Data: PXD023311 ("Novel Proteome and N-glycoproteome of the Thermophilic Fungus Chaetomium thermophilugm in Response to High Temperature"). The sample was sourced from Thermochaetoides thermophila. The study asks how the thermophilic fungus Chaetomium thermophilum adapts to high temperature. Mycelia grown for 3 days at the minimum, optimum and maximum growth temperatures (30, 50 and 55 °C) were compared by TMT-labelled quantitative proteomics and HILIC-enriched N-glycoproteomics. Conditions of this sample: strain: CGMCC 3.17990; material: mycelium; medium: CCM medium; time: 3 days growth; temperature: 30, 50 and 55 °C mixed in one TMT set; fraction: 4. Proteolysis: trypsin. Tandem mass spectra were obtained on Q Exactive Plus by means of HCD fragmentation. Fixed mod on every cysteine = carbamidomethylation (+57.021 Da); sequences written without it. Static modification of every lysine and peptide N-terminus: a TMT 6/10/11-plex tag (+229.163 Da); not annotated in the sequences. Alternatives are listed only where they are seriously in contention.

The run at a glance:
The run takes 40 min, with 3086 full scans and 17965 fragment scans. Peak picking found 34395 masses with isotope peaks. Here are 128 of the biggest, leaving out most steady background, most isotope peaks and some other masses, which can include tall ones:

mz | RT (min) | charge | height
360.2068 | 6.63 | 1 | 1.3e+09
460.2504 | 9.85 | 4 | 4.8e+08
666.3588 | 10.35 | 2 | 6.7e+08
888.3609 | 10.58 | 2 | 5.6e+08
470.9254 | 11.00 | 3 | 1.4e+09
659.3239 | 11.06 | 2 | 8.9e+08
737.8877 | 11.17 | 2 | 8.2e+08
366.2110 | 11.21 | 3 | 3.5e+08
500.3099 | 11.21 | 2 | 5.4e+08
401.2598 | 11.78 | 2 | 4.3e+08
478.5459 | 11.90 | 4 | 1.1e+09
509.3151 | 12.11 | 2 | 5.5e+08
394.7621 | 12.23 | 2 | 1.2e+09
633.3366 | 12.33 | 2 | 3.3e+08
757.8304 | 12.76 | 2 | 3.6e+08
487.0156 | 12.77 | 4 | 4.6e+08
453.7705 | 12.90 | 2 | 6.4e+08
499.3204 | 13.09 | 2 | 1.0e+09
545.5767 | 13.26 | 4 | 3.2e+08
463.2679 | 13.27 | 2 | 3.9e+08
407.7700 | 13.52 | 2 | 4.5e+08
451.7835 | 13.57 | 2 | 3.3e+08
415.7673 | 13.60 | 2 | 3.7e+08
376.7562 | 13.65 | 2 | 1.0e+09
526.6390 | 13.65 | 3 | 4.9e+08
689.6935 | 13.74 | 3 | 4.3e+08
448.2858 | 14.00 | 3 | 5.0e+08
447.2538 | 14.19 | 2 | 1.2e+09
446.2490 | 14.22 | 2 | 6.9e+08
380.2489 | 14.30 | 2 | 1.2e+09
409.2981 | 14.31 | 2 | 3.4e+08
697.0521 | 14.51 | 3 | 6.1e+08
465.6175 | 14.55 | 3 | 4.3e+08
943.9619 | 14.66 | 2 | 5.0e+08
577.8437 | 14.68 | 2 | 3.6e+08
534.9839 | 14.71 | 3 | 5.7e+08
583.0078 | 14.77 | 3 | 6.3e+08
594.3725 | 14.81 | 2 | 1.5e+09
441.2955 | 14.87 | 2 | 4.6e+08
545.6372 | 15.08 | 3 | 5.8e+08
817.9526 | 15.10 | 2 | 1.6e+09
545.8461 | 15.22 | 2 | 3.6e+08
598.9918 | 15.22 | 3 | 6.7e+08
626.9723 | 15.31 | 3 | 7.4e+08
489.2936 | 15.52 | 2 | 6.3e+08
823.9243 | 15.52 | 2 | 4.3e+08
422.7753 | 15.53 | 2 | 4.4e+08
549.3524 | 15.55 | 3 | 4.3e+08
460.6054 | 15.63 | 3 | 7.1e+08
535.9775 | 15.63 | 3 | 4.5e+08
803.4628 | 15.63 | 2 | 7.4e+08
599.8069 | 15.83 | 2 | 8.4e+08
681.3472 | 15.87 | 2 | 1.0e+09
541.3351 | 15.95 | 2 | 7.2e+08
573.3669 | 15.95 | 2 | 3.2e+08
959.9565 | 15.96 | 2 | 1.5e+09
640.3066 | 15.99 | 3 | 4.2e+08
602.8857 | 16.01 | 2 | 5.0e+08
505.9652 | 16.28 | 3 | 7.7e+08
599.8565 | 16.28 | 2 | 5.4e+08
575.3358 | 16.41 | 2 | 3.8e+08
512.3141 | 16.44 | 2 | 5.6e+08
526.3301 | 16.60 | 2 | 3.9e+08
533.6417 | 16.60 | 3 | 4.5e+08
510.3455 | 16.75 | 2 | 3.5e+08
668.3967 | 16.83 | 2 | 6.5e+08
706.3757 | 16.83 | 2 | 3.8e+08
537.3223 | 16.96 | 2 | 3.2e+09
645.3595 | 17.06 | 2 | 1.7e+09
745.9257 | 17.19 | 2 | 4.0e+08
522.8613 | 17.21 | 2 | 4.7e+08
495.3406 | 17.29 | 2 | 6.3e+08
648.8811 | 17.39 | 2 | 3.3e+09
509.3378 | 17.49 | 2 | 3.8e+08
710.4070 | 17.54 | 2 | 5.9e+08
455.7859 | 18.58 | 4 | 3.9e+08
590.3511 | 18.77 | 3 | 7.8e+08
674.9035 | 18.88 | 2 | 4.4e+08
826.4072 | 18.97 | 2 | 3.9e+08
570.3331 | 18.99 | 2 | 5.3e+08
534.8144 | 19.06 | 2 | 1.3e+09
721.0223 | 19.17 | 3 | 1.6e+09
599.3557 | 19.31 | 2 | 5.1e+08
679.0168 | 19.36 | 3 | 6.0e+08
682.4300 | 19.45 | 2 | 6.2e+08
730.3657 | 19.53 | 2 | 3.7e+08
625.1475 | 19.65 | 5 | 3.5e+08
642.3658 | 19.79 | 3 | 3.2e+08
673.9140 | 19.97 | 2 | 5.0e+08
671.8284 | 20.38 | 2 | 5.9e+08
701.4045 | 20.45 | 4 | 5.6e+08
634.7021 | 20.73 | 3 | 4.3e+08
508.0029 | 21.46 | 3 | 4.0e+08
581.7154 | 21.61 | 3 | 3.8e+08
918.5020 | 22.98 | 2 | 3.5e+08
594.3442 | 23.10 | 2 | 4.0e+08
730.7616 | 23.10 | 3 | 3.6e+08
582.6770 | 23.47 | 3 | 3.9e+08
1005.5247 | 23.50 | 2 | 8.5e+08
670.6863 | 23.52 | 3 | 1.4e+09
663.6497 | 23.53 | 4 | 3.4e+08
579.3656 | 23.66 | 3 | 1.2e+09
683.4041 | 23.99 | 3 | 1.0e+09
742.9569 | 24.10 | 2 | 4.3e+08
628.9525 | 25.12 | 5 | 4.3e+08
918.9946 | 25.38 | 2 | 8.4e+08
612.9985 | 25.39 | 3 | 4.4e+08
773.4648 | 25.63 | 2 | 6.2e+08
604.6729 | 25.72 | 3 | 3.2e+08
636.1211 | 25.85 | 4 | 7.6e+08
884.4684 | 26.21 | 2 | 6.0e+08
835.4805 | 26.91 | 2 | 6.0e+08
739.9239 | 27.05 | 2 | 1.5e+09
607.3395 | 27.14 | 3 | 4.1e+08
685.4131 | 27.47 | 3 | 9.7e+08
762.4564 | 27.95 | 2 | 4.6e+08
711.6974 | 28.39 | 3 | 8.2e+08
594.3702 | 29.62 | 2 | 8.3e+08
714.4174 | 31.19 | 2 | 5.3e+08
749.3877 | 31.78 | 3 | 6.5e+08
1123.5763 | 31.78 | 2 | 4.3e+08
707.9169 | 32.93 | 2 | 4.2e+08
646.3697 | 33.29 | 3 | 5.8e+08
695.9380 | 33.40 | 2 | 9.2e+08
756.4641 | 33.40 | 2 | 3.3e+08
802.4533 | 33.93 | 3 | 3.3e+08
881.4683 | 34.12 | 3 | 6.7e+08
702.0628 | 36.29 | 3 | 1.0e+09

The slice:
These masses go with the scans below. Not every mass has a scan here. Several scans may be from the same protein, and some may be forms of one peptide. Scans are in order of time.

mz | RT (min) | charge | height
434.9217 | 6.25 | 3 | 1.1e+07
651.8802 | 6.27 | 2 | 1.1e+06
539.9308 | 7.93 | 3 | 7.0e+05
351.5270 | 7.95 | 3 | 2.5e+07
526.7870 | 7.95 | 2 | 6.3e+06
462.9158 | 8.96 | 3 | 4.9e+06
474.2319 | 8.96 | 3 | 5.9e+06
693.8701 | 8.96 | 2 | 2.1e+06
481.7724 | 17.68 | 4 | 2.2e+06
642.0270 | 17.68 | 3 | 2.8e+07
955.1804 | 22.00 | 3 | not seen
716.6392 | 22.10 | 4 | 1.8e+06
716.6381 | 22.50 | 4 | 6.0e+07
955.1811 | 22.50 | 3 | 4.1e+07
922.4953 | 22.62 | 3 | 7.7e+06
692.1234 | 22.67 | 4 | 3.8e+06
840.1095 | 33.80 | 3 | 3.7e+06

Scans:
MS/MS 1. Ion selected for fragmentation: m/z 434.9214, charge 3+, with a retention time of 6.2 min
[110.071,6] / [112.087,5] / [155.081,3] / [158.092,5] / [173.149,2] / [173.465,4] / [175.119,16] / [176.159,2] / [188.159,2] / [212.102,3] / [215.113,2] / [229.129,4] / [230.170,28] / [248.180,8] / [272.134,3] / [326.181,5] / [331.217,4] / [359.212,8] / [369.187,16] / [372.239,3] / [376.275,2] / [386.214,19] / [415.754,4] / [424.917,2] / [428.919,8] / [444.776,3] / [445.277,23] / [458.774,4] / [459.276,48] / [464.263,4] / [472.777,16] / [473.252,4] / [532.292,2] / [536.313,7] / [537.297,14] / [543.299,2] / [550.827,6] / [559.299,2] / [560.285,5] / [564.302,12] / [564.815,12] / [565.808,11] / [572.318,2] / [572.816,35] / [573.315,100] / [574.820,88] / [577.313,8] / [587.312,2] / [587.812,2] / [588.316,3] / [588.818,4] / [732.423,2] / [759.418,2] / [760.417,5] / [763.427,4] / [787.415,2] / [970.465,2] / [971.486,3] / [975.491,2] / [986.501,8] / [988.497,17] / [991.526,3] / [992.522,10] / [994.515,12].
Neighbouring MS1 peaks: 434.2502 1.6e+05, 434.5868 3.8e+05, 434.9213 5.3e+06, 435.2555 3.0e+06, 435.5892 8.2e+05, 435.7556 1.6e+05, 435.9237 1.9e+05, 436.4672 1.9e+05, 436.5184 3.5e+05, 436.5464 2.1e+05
Best hit: ENSKPGGR (very strong)
Source protein: Uncharacterized protein (CTHT_0054070, G0SBM1, Chaetomium thermophilum)
Assignments: {"b4++": 459.276, "cleaved tag": 230.170, "y4": 386.214, "y7++": 472.777, "y4-NH3": 369.187, "y1": 175.119, "b1": 359.212, "precursor-H2O+++": 428.919, "b6++": 536.313, "imm. R-NH3": 112.087, "b3": 560.285, "y1-NH3": 158.092, "y6++": 415.754, "y7-NH3++": 464.263, "b2": 473.252, "a1": 331.217, "y3-NH3": 272.134, "y5++": 372.239, "internal PGG": 212.102, "a3": 532.292, "y2-NH3": 215.113}

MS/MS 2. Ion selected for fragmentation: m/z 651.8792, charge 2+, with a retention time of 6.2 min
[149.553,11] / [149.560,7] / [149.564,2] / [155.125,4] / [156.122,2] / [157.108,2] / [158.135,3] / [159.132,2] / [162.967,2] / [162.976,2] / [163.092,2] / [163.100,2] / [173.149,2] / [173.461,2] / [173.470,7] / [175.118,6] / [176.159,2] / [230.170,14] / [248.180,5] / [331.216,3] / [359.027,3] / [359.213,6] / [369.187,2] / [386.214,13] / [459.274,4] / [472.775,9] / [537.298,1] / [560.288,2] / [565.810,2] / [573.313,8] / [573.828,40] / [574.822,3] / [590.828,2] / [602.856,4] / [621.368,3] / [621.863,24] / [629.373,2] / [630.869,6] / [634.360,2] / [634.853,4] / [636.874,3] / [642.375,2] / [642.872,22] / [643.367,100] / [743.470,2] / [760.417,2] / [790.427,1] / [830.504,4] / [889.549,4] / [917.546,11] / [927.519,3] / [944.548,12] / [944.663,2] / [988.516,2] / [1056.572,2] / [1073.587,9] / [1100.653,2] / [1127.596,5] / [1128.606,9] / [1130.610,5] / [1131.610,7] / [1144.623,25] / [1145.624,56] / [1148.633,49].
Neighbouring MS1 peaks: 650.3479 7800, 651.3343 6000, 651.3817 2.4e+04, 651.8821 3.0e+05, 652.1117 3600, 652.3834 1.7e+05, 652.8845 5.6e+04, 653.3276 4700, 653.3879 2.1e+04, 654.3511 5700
The same neutral mass as scan 1, at another charge and at about the same time. Recurring here: scan 1's b1, b3, b4++, y1, y4 and y7++.
Best hit: ENSKPGGR (strong)
Source protein: Uncharacterized protein (CTHT_0054070, G0SBM1, Chaetomium thermophilum)
Assignments: {"precursor-NH3++": 643.367, "precursor-H2O++": 642.872, "cleaved tag": 230.170, "y4": 386.214, "y7": 944.548, "b4": 917.546, "y7++": 472.775, "y1": 175.118, "b1": 359.213, "b4++": 459.274, "y6": 830.504, "a4": 889.549, "y7-NH3": 927.519, "a1": 331.216, "y4-NH3": 369.187, "y5": 743.470, "y1-H2O": 157.108, "b3": 560.288}

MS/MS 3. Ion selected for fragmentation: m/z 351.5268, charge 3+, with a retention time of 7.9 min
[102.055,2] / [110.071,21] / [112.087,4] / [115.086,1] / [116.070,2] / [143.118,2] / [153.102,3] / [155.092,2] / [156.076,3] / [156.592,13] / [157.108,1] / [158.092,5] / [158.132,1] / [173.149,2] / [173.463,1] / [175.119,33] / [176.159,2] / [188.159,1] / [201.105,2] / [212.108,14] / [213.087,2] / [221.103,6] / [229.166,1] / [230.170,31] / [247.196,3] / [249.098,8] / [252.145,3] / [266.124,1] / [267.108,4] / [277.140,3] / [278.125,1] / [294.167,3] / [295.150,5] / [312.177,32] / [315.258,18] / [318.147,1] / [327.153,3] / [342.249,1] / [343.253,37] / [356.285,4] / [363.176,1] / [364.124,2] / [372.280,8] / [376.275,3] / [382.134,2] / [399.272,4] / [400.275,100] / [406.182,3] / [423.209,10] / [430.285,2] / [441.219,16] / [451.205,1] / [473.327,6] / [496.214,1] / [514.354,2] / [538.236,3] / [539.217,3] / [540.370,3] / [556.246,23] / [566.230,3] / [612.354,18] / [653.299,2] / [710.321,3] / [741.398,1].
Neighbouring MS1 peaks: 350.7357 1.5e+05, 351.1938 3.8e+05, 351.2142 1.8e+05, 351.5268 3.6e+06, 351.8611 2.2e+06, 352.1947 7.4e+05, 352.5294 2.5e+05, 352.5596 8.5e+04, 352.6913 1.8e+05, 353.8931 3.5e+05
Best hit: LGPDEHR (very strong)
Source protein: Uncharacterized protein (CTHT_0054070, G0SBM1, Chaetomium thermophilum)
Assignments: {"b2": 400.275, "b1": 343.253, "y1": 175.119, "y2": 312.177, "cleaved tag": 230.170, "y4": 556.246, "imm. H": 110.071, "b4": 612.354, "a1": 315.258, "y3": 441.219, "y3-H2O++": 212.108, "y2++": 156.592, "y3-H2O": 423.209, "internal EH-H2O": 249.098, "a2": 372.280, "y2-NH3": 295.150, "y1-NH3": 158.092, "internal EH": 267.108, "imm. R-NH3": 112.087, "y2-H2O": 294.167, "y4-H2O": 538.236, "y5++": 327.153, "y4-NH3": 539.217, "y6": 710.321, "imm. E": 102.055, "internal PD": 213.087, "internal DEH": 382.134, "internal DEH-H2O": 364.124, "y5": 653.299, "y1-H2O": 157.108, "b5": 741.398, "y5-H2O++": 318.147}

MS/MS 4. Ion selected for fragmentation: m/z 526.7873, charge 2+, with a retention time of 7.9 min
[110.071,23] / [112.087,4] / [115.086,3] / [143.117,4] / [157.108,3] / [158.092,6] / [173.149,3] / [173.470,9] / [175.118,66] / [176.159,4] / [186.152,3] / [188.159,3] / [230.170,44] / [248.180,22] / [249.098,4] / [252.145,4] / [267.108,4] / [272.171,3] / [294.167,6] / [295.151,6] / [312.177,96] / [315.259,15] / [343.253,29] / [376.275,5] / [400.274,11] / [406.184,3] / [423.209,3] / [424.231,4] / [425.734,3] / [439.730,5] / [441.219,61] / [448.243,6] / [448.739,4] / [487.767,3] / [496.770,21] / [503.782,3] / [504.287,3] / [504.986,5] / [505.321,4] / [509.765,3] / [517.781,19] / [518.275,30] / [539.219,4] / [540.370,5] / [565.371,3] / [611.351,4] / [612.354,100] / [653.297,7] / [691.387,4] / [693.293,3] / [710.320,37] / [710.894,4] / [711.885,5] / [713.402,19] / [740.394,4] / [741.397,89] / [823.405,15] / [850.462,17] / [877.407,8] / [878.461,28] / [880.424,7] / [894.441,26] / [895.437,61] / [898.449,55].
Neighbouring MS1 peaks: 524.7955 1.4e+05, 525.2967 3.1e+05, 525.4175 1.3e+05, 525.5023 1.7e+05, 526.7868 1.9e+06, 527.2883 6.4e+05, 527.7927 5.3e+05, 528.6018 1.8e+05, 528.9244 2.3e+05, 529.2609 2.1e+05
Same neutral mass as scan 3, at another charge and at about the same time. Recurring here: scan 3's b2, b4, b5, y1, y2, y3, y5 and y6.
Best hit: LGPDEHR (very strong)
Source protein: Uncharacterized protein (CTHT_0054070, G0SBM1, Chaetomium thermophilum)
Assignments: {"b4": 612.354, "y2": 312.177, "b5": 741.397, "y1": 175.118, "y3": 441.219, "cleaved tag": 230.170, "y6": 710.320, "precursor-NH3++": 518.275, "b1": 343.253, "b6": 878.461, "imm. H": 110.071, "a5": 713.402, "precursor-H2O++": 517.781, "a6": 850.462, "a1": 315.259, "b2": 400.274, "y5": 653.297, "y2-NH3": 295.151, "y1-NH3": 158.092, "y2-H2O": 294.167, "b6++": 439.730, "internal EH": 267.108, "imm. R-NH3": 112.087, "internal EH-H2O": 249.098, "y4-NH3": 539.219, "y3-H2O": 423.209, "y1-H2O": 157.108, "y6-NH3": 693.293}

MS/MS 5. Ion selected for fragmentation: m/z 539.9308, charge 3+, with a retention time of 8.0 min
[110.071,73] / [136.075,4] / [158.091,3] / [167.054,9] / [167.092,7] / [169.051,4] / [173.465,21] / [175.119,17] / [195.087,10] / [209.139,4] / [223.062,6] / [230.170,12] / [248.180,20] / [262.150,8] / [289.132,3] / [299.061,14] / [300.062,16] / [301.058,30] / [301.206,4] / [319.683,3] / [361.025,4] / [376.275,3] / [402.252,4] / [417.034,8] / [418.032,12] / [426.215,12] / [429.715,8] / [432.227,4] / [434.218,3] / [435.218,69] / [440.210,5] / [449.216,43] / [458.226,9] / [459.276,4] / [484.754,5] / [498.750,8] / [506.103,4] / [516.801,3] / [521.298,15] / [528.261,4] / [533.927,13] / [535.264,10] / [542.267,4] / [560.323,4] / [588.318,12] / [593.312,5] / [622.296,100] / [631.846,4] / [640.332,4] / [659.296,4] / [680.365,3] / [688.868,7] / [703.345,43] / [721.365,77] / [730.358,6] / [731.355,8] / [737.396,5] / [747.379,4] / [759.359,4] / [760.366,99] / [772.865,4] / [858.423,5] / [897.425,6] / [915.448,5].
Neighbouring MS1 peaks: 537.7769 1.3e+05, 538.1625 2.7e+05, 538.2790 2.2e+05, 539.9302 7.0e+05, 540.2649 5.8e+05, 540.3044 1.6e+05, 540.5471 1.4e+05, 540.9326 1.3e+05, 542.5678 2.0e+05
Best hit: ATGEDGHVSTQMR (very strong)
Source protein: Nucleoporin NDC1 (NDC1, G0S235, Chaetomium thermophilum)
Assignments: {"y5": 622.296, "b6": 760.366, "y6": 721.365, "imm. H": 110.071, "b5": 703.345, "b7++": 449.216, "y1": 175.119, "precursor-H2O+++": 533.927, "b4": 588.318, "cleaved tag": 230.170, "internal GH": 195.087, "y4": 535.264, "y8++": 458.226, "y7++": 429.715, "b8++": 498.750, "internal GH-CO": 167.092, "b7": 897.425, "y7": 858.423, "b7-H2O++": 440.210, "y8": 915.448, "b2": 402.252, "a4": 560.323, "b9++": 542.267, "y12++": 659.296, "b3": 459.276, "b1": 301.206, "y2-NH3": 289.132, "y1-NH3": 158.091, "y3": 434.218}

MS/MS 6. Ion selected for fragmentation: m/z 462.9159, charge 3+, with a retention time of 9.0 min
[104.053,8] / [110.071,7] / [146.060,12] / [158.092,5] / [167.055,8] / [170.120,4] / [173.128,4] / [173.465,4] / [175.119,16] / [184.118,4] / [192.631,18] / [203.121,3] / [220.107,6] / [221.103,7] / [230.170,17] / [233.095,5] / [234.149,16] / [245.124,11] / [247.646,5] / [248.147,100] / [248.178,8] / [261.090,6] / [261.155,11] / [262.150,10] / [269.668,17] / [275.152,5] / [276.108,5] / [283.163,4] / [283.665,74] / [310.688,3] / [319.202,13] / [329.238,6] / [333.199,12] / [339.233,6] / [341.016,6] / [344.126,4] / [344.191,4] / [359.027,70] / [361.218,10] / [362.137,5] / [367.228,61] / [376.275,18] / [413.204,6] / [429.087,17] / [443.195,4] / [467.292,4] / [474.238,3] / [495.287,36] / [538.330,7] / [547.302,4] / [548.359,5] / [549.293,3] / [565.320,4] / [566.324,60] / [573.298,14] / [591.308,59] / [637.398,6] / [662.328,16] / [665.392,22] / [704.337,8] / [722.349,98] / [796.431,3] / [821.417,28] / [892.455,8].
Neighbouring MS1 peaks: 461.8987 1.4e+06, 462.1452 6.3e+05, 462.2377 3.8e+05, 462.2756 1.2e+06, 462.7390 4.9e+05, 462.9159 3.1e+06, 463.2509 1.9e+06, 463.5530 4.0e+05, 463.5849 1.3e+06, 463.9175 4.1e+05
Best hit: HQAVMETVSR (very strong)
Source protein: Putative flocculation suppression protein (CTHT_0005400, G0RY47, Chaetomium thermophilum)
Assignments: {"b2++": 248.147, "y6": 722.349, "b3++": 283.665, "b1": 367.228, "b3": 566.324, "y5": 591.308, "b2": 495.287, "y7": 821.417, "b4": 665.392, "cleaved tag": 230.170, "y1": 175.119, "y5-H2O": 573.298, "b4++": 333.199, "y2-NH3": 245.124, "y2": 262.150, "y3": 361.218, "y8": 892.455, "imm. M": 104.053, "y6-H2O": 704.337, "a3": 538.330, "imm. H": 110.071, "a1": 339.233, "a4": 637.398, "internal ME": 261.090, "b3-NH3++": 275.152, "internal MET": 362.137, "y1-NH3": 158.092, "internal ME-CO": 233.095, "internal MET-H2O": 344.126, "b1++": 184.118, "y3-NH3": 344.191, "a2": 467.292, "b3-NH3": 549.293, "b5": 796.431}

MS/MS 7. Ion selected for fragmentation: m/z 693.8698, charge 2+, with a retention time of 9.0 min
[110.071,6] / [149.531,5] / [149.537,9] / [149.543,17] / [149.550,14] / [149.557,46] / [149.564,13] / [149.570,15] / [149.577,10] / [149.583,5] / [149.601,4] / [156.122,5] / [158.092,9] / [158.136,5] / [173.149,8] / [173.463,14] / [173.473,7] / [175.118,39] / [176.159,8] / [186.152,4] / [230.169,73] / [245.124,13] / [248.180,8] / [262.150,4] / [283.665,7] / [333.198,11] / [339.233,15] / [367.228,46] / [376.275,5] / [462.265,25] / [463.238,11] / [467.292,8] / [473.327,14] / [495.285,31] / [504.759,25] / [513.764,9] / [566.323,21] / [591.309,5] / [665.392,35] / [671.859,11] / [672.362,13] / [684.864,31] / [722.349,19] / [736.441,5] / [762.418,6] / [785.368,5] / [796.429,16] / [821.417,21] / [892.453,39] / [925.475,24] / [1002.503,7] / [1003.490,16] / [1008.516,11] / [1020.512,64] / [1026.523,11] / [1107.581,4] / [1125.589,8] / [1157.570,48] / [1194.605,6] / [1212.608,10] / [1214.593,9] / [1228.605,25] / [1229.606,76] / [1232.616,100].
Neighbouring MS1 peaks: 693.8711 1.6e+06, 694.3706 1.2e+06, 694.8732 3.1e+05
Same neutral mass as scan 6, at another charge and at about the same time. The peaks in common include that scan's b4, b5, y1, y2, y5, y6, y7 and y8.
Best hit: HQAVMETVSR (very strong)
Source protein: Putative flocculation suppression protein (CTHT_0005400, G0RY47, Chaetomium thermophilum)
Assignments: {"cleaved tag": 230.169, "y9": 1020.512, "b1": 367.228, "y8": 892.453, "y1": 175.118, "b4": 665.392, "precursor-H2O++": 684.864, "b2": 495.285, "y4": 462.265, "b7-H2O++": 504.759, "b6": 925.475, "b3": 566.323, "y7": 821.417, "y6": 722.349, "b5": 796.429, "y9-NH3": 1003.490, "a1": 339.233, "y2-NH3": 245.124, "b7-H2O": 1008.516, "b7": 1026.523, "b6++": 463.238, "y1-NH3": 158.092, "b7++": 513.764, "b8": 1125.589, "a2": 467.292, "y9-H2O": 1002.503, "b9-H2O": 1194.605, "imm. H": 110.071, "y5": 591.309, "y2": 262.150, "b8-H2O": 1107.581}

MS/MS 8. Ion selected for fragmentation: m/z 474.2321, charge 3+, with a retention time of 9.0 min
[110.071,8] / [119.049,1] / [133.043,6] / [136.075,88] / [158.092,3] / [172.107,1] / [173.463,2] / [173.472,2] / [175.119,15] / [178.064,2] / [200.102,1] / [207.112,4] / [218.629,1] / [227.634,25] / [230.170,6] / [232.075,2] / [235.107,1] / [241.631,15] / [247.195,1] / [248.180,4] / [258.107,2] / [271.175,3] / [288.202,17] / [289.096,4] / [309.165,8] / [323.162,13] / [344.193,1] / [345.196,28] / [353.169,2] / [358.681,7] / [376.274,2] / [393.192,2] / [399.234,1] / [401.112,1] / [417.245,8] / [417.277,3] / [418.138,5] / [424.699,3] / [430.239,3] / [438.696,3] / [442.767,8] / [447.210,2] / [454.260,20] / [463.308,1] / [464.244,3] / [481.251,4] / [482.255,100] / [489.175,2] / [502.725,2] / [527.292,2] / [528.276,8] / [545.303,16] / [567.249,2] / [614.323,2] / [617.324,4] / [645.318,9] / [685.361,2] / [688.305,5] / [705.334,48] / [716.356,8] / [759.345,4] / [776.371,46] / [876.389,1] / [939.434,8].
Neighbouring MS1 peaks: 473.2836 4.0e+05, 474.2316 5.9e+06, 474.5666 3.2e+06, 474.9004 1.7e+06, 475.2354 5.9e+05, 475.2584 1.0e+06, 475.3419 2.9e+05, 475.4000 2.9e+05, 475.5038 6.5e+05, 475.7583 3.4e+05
Best hit: DHYACQEIR (very strong)
Source protein: Putative phosphatidylinositol 4,5-bisphosphate protein (CTHT_0048290, G0SAZ0, Chaetomium thermophilum)
Assignments: {"b2": 482.255, "imm. Y": 136.075, "y5": 705.334, "y6": 776.371, "b1": 345.196, "a2": 454.260, "y2": 288.202, "y4": 545.303, "b2++": 241.631, "y1": 175.119, "b3++": 323.162, "b3": 645.318, "imm. H": 110.071, "y7": 939.434, "b4": 716.356, "y4-NH3": 528.276, "y3": 417.245, "b4++": 358.681, "imm. C(cam)": 133.043, "cleaved tag": 230.170, "y5-NH3": 688.305, "internal CQE": 418.138, "a3": 617.324, "internal YA-CO": 207.112, "internal CQ": 289.096, "y6-NH3": 759.345, "y1-NH3": 158.092, "b2-H2O": 464.244, "b5++": 438.696, "y2-NH3": 271.175, "internal ACQE": 489.175, "internal QE": 258.107, "y5++": 353.169, "b6++": 502.725, "y4-H2O": 527.292, "internal AC": 232.075, "b7++": 567.249, "b5": 876.389, "y3-H2O": 399.234, "internal YA": 235.107}

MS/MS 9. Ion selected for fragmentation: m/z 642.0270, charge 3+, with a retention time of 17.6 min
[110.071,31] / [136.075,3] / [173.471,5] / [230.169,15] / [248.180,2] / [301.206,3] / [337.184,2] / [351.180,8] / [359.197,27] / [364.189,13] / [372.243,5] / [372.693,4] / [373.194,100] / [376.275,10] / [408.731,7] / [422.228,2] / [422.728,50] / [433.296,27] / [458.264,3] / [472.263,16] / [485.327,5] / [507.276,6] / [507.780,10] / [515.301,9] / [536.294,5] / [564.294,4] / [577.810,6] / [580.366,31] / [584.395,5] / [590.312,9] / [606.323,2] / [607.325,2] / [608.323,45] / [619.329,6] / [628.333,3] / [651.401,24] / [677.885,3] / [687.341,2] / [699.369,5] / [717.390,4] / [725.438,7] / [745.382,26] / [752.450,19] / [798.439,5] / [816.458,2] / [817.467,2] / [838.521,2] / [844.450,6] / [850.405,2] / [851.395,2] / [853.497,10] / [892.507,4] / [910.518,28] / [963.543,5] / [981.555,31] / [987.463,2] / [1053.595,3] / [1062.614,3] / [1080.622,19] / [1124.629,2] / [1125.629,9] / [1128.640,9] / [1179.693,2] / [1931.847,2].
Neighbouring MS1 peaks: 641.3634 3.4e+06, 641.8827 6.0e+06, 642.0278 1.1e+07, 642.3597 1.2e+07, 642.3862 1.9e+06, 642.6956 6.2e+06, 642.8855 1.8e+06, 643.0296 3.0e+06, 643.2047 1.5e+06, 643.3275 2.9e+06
Best hit: GGYTHVVAGTTAFGK (very strong)
Source protein: Probable electron transfer flavoprotein subunit alpha (CTHT_0034170, G0S648, Chaetomium thermophilum)
Assignments: {"b5++": 373.194, "b6++": 422.728, "b4": 608.323, "imm. H": 110.071, "y3": 580.366, "y8": 981.555, "y7": 910.518, "y2": 433.296, "b5": 745.382, "y4": 651.401, "y9": 1080.622, "y5": 752.450, "b7++": 472.263, "cleaved tag": 230.169, "b5-H2O++": 364.189, "b8++": 507.780, "y6": 853.497, "y1": 376.275, "b4-H2O": 590.312, "b6": 844.450, "b3": 507.276, "b10-H2O++": 577.810, "y8-H2O": 963.543, "b9++": 536.294, "y7-H2O": 892.507, "a5": 717.390, "b11-H2O++": 628.333, "imm. Y": 136.075, "y9-H2O": 1062.614, "y10": 1179.693, "a6": 816.458}

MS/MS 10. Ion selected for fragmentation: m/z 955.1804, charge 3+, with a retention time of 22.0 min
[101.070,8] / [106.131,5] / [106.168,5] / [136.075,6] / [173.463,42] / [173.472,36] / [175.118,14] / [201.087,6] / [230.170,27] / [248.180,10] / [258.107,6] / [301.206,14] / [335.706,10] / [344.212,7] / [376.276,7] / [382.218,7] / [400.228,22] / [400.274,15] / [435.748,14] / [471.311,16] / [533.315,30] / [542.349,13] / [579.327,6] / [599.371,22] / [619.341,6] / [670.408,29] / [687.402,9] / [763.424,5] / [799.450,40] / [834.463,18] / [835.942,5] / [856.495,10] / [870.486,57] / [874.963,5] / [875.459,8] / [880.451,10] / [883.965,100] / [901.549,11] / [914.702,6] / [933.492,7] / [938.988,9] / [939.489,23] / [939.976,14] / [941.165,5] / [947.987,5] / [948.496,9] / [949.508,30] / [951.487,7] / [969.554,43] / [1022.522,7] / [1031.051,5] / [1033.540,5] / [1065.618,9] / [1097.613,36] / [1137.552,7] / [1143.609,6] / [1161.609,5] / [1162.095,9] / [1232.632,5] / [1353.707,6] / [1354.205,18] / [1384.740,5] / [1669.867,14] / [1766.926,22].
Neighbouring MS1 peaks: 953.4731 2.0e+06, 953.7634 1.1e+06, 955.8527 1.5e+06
Best hit: AVAAGAEAVQPPTSFGDKETGFVR (very strong)
Source protein: 4-hydroxyphenylpyruvate dioxygenase (CTHT_0002700, G0RZE7, Chaetomium thermophilum)
Assignments: {"y14++": 883.965, "b8": 870.486, "b9": 969.554, "b7": 799.450, "b10": 1097.613, "precursor-NH3+++": 949.508, "y7++": 533.315, "b6": 670.408, "cleaved tag": 230.170, "y15-NH3++": 939.489, "y14": 1766.926, "b5": 599.371, "b3": 471.311, "b2": 400.274, "y1": 175.118, "y13": 1669.867, "b1": 301.206, "b4": 542.349, "y7": 1065.618, "y15++ isotope": 948.496, "y15-H2O++": 938.988, "y14-NH3++": 875.459, "imm. Q": 101.070, "y9++": 619.341, "internal AE": 201.087, "y5": 579.327, "internal GAE": 258.107, "y14-H2O++": 874.963, "y22++": 1232.632, "y15++": 947.987, "y10": 1384.740}

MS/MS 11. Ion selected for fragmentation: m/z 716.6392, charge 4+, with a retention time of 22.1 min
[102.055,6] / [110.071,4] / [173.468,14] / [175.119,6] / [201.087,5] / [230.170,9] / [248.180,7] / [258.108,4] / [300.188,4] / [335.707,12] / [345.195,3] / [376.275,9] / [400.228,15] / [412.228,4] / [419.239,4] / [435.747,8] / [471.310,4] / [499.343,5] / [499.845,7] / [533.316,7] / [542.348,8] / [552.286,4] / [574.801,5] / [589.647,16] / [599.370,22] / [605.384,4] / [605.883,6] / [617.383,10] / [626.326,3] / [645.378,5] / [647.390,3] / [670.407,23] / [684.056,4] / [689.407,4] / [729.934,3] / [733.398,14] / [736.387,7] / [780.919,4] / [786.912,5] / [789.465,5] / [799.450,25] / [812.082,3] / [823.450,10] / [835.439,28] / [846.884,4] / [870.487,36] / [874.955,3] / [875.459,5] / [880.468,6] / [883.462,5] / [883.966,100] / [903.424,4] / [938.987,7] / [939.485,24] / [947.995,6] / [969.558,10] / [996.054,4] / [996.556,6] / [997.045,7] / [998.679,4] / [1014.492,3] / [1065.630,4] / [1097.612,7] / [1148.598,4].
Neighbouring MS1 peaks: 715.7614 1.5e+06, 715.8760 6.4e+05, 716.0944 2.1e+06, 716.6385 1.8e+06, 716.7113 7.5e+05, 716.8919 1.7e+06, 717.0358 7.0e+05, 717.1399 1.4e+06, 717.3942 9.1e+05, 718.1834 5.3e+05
Same neutral mass as scan 10, at another charge and at about the same time. The peaks in common include scan 10's b8, b9, b10, y1, y7, y7++, y14++ and y15++.
Best hit: AVAAGAEAVQPPTSFGDKETGFVR (very strong)
Source protein: 4-hydroxyphenylpyruvate dioxygenase (CTHT_0002700, G0RZE7, Chaetomium thermophilum)
Assignments: {"y14++": 883.966, "b8": 870.487, "y13++": 835.439, "b7": 799.450, "y15-NH3++": 939.485, "b6": 670.407, "b5": 599.370, "y14+++": 589.647, "b9": 969.558, "cleaved tag": 230.170, "b4": 542.348, "y7++": 533.316, "y11++": 736.387, "b10": 1097.612, "y15-H2O++": 938.987, "imm. E": 102.055, "y1": 175.119, "y15++": 947.995, "y12++": 786.912, "internal AE": 201.087, "y14-NH3++": 875.459, "internal KETG": 645.378, "b3": 471.310, "y7": 1065.630, "internal GAE": 258.108, "y14-H2O++": 874.955}

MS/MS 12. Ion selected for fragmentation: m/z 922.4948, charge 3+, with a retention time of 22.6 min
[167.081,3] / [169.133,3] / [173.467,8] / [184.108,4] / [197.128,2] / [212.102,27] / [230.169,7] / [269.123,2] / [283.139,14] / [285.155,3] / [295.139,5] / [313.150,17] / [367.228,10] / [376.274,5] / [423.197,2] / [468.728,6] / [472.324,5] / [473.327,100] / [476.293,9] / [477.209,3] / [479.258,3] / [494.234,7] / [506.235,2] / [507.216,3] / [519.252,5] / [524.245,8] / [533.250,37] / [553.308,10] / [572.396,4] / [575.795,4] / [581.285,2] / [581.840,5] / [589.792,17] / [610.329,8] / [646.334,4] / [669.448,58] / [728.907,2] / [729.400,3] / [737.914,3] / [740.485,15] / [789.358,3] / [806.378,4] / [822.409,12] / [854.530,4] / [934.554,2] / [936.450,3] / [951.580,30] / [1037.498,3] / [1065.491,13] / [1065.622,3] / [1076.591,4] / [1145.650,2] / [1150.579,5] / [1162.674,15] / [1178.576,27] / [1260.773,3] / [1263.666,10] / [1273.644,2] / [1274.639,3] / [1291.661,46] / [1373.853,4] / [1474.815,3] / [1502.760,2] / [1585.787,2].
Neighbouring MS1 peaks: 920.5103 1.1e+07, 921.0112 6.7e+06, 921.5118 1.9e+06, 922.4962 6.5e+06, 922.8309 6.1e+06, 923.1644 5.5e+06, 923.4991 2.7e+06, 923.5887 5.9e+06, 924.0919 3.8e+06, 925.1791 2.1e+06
Best hit: HWGPDNELLPNTPNPNAPVPK (very strong)
Source protein: Uncharacterized protein (CTHT_0054070, G0SBM1, Chaetomium thermophilum)
Assignments: {"y2": 473.327, "y4": 669.448, "b9": 1291.661, "b7++": 533.250, "y7": 951.580, "internal PN": 212.102, "b8": 1178.576, "b8++": 589.792, "internal PNT": 313.150, "y9": 1162.674, "y5": 740.485, "internal PNA": 283.139, "b7": 1065.491, "b5": 822.409, "a9": 1263.666, "b2": 553.308, "b1": 367.228, "y7++": 476.293, "b7-H2O++": 524.245, "b3": 610.329, "cleaved tag": 230.169, "internal PNPNA": 494.234, "b6++": 468.728, "a8": 1150.579, "y1": 376.274, "y9++": 581.840, "internal PNT-H2O": 295.139, "y3": 572.396, "internal PN-CO": 184.108, "b9++": 646.334, "y6": 854.530, "y12++": 737.914, "y8": 1065.622, "internal PNAPV": 479.258, "b6": 936.450, "y12": 1474.815, "a7": 1037.498, "b9-NH3": 1274.639, "y12-NH3++": 729.400, "internal PV-CO": 169.133, "b11": 1502.760, "y9-NH3": 1145.650, "b9-H2O": 1273.644, "y7-NH3": 934.554, "b12-H2O": 1585.787, "internal PNPN": 423.197, "y12-H2O++": 728.907, "internal PV": 197.128}

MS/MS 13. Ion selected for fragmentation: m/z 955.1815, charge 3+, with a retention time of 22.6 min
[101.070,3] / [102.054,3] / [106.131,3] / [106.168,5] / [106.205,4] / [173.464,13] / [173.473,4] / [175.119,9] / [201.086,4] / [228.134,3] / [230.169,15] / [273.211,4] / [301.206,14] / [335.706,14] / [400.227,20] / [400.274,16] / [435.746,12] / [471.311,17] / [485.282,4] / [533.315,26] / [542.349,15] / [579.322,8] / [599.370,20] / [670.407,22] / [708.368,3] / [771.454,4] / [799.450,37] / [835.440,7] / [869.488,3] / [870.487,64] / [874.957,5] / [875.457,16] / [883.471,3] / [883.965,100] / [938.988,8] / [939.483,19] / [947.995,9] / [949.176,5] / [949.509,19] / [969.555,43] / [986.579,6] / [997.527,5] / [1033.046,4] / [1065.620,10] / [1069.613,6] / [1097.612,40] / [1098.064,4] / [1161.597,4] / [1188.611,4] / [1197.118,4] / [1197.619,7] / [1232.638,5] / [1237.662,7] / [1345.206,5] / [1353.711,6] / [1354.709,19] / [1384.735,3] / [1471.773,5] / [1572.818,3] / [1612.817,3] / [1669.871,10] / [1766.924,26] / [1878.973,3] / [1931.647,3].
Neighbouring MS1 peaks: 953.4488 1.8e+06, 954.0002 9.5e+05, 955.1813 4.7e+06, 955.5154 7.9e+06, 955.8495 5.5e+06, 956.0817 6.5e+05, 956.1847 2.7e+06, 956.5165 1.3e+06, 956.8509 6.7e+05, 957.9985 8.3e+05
Same precursor as scan 10. Recurring here: that scan's y7, y7++, y10, y13, y14, y14++, y15++ and y22++.
Best hit: AVAAGAEAVQPPTSFGDKETGFVR (very strong)
Source protein: 4-hydroxyphenylpyruvate dioxygenase (CTHT_0002700, G0RZE7, Chaetomium thermophilum)
Assignments: {"y14++": 883.965, "b8": 870.487, "b9": 969.555, "b10": 1097.612, "b7": 799.450, "y7++": 533.315, "y14": 1766.924, "b6": 670.407, "b5": 599.370, "precursor-NH3+++": 949.509, "y15-NH3++": 939.483, "b3": 471.311, "y14-NH3++": 875.457, "b2": 400.274, "cleaved tag": 230.169, "b4": 542.349, "b1": 301.206, "y13": 1669.871, "y7": 1065.620, "y15++": 947.995, "y1": 175.119, "y15-H2O++": 938.988, "y5": 579.322, "y21++ isotope": 1197.619, "y13++": 835.440, "y9": 1237.662, "a10": 1069.613, "y14-H2O++": 874.957, "y11": 1471.773, "precursor-H2O+++": 949.176, "y22++": 1232.638, "b23++": 1345.206, "y16++": 997.527, "y20++": 1161.597, "y21++": 1197.118, "a1": 273.211, "y21-NH3++": 1188.611, "a7": 771.454, "y17++": 1033.046, "internal AE": 201.086, "y12": 1572.818, "y10": 1384.735, "y6": 708.368, "imm. E": 102.054, "internal VQ": 228.134, "imm. Q": 101.070}

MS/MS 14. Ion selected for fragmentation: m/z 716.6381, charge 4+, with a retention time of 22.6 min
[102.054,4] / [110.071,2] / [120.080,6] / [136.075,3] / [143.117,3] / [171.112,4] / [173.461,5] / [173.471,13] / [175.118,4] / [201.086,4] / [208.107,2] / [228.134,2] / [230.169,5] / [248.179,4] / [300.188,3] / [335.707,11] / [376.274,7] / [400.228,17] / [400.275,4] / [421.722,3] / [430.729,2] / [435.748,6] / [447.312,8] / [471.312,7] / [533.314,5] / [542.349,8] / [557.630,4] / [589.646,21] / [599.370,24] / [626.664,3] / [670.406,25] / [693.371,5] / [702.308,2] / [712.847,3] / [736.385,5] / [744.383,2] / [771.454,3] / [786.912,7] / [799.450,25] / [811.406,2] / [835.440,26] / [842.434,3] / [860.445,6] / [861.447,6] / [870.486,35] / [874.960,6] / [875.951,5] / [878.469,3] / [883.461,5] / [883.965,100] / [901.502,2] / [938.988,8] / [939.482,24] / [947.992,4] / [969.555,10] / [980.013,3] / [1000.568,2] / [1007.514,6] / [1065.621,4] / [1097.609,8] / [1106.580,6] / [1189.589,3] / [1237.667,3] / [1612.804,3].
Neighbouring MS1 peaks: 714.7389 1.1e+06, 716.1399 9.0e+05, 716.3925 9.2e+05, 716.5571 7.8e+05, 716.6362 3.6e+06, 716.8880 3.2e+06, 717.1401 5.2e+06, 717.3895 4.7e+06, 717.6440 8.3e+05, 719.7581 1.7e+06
The same neutral mass as scan 13, in a different charge state and at about the same time. Shared peaks include scan 13's b10, y1, y7, y7++, y9, y13++, y14++ and y15++.
Best hit: AVAAGAEAVQPPTSFGDKETGFVR (very strong)
Source protein: 4-hydroxyphenylpyruvate dioxygenase (CTHT_0002700, G0RZE7, Chaetomium thermophilum)
Assignments: {"y14++": 883.965, "b8": 870.486, "y13++": 835.440, "b6": 670.406, "b7": 799.450, "b5": 599.370, "y15-NH3++": 939.482, "y14+++": 589.646, "b9": 969.555, "b4": 542.349, "y15-H2O++": 938.988, "b10": 1097.609, "b3": 471.312, "y12++": 786.912, "y14-H2O++": 874.960, "imm. F": 120.080, "y11++": 736.385, "cleaved tag": 230.169, "y7++": 533.314, "y1": 175.118, "internal AE": 201.086, "y15++": 947.992, "imm. E": 102.054, "internal VA": 171.112, "b2": 400.275, "y7": 1065.621, "y9": 1237.667, "internal VA-CO": 143.117, "a7": 771.454, "internal VQ": 228.134}

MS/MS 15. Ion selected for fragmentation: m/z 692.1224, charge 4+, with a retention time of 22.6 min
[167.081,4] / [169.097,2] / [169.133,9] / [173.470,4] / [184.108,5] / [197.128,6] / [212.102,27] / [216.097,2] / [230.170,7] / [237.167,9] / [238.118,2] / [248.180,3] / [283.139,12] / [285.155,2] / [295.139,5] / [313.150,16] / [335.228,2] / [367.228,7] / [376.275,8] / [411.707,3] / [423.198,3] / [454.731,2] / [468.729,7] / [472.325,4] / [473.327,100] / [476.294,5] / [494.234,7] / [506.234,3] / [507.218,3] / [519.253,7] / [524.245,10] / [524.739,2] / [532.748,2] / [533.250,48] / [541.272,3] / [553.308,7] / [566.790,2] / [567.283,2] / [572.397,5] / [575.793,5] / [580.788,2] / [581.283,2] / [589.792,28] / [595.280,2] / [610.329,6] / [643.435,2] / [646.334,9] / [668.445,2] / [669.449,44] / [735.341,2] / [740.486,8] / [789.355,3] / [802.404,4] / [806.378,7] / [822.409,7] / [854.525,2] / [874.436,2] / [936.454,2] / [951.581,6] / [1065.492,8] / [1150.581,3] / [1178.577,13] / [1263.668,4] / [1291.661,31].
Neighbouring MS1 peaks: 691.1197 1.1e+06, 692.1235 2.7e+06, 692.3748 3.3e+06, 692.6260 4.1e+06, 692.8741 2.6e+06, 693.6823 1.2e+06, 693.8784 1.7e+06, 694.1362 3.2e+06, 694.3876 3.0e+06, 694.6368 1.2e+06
Same neutral mass as scan 12, at another charge and at about the same time. Shared peaks include scan 12's y1, y2, y3, y4, y5, y6, y7 and y7++.
Best hit: HWGPDNELLPNTPNPNAPVPK (very strong)
Source protein: Uncharacterized protein (CTHT_0054070, G0SBM1, Chaetomium thermophilum)
Assignments: {"y2": 473.327, "b7++": 533.250, "y4": 669.449, "b9": 1291.661, "b8++": 589.792, "internal PN": 212.102, "internal PNT": 313.150, "b8": 1178.577, "internal PNA": 283.139, "b7-H2O++": 524.245, "internal PV-CO": 169.133, "y2++": 237.167, "b9++": 646.334, "b7": 1065.492, "y5": 740.486, "y1": 376.275, "b1": 367.228, "b6++": 468.729, "b5": 822.409, "internal PNPNA": 494.234, "b2": 553.308, "cleaved tag": 230.170, "y7": 951.581, "b3": 610.329, "internal PV": 197.128, "y7++": 476.294, "y3": 572.397, "internal PN-CO": 184.108, "internal PNT-H2O": 295.139, "a9": 1263.668, "b12++": 802.404, "b5++": 411.707, "internal PNPN": 423.198, "a8": 1150.581, "y4++": 335.228, "b8-NH3++": 581.283, "b6": 936.454, "b7-NH3++": 524.739, "b8-H2O++": 580.788, "y6": 854.525, "internal AP": 169.097, "internal NT": 216.097}

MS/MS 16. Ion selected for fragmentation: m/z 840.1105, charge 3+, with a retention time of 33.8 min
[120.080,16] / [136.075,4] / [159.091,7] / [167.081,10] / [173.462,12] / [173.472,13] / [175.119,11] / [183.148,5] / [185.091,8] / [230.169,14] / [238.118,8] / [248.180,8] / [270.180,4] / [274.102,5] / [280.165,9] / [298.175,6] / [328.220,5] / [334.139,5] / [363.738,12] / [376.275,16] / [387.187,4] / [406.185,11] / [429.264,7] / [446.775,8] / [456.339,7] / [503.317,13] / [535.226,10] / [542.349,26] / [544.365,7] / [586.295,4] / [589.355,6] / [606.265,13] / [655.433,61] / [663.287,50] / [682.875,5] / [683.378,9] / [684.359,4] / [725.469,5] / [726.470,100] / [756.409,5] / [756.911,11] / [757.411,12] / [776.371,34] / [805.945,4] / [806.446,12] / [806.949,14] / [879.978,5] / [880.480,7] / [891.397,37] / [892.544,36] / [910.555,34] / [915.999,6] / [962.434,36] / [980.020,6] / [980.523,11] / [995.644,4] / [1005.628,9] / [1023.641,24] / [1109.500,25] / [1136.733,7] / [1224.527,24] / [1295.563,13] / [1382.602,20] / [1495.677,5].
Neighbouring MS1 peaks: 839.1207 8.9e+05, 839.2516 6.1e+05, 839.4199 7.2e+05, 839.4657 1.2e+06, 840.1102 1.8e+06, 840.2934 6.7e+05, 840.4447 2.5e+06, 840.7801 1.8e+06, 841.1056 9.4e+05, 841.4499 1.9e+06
Best hit: QAIIAPSILSADFADLGAECAR (very strong)
Source protein: Ribulose-phosphate 3-epimerase (CTHT_0003090, G0RZI6, Chaetomium thermophilum)
Assignments: {"b5": 726.470, "b4": 655.433, "y6": 663.287, "y8": 891.397, "y9": 962.434, "b7-H2O": 892.544, "b7": 910.555, "y7": 776.371, "b3": 542.349, "y10": 1109.500, "b8": 1023.641, "y11": 1224.527, "y13": 1382.602, "imm. F": 120.080, "cleaved tag": 230.169, "y5": 606.265, "y12": 1295.563, "y3": 406.185, "y1": 175.119, "y4": 535.226, "internal PS-H2O": 167.081, "internal PSI-H2O": 280.165, "b8-H2O": 1005.628, "internal PS": 185.091, "b2": 429.264, "internal PSI": 298.175, "internal SAD": 274.102, "y14": 1495.677, "internal ADF": 334.139, "a8": 995.644, "internal LSAD": 387.187}

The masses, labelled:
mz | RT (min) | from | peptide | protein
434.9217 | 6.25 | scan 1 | ENSKPGGR | Uncharacterized protein (G0SBM1)
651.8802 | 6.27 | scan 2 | ENSKPGGR | Uncharacterized protein (G0SBM1)
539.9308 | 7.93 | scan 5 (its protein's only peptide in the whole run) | ATGEDGHVSTQMR | NDC1 (rests on one peptide)
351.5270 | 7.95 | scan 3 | LGPDEHR | Uncharacterized protein (G0SBM1)
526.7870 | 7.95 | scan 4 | LGPDEHR | Uncharacterized protein (G0SBM1)
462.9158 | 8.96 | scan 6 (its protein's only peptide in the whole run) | HQAVMETVSR | Putative flocculation suppression protein (G0RY47) (rests on one peptide)
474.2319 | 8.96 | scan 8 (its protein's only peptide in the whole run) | DHYACQEIR | Putative phosphatidylinositol 4,5-bisphosphate protein (G0SAZ0) (rests on one peptide)
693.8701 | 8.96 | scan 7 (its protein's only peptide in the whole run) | HQAVMETVSR | Putative flocculation suppression protein (G0RY47) (rests on one peptide)
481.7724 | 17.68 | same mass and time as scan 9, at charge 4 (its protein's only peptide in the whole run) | GGYTHVVAGTTAFGK | Probable electron transfer flavoprotein subunit alpha (G0S648) (rests on one peptide)
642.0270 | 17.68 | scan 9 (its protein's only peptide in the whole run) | GGYTHVVAGTTAFGK | Probable electron transfer flavoprotein subunit alpha (G0S648) (rests on one peptide)
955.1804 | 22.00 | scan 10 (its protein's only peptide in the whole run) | AVAAGAEAVQPPTSFGDKETGFVR | 4-hydroxyphenylpyruvate dioxygenase (G0RZE7) (rests on one peptide)
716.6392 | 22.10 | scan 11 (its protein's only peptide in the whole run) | AVAAGAEAVQPPTSFGDKETGFVR | 4-hydroxyphenylpyruvate dioxygenase (G0RZE7) (rests on one peptide)
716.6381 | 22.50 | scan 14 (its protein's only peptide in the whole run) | AVAAGAEAVQPPTSFGDKETGFVR | 4-hydroxyphenylpyruvate dioxygenase (G0RZE7) (rests on one peptide)
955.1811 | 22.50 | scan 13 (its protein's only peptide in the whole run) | AVAAGAEAVQPPTSFGDKETGFVR | 4-hydroxyphenylpyruvate dioxygenase (G0RZE7) (rests on one peptide)
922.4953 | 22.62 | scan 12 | HWGPDNELLPNTPNPNAPVPK | Uncharacterized protein (G0SBM1)
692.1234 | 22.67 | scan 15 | HWGPDNELLPNTPNPNAPVPK | Uncharacterized protein (G0SBM1)
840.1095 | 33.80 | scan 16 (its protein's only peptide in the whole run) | QAIIAPSILSADFADLGAECAR | Ribulose-phosphate 3-epimerase (G0RZI6) (rests on one peptide)

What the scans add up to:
- Scans 1, 2, 3, 4, 12 and 15: 3 peptides of Uncharacterized protein (CTHT_0054070, G0SBM1, Chaetomium thermophilum). These scans cover residues 388-408 and 523-537 of its 582 residues.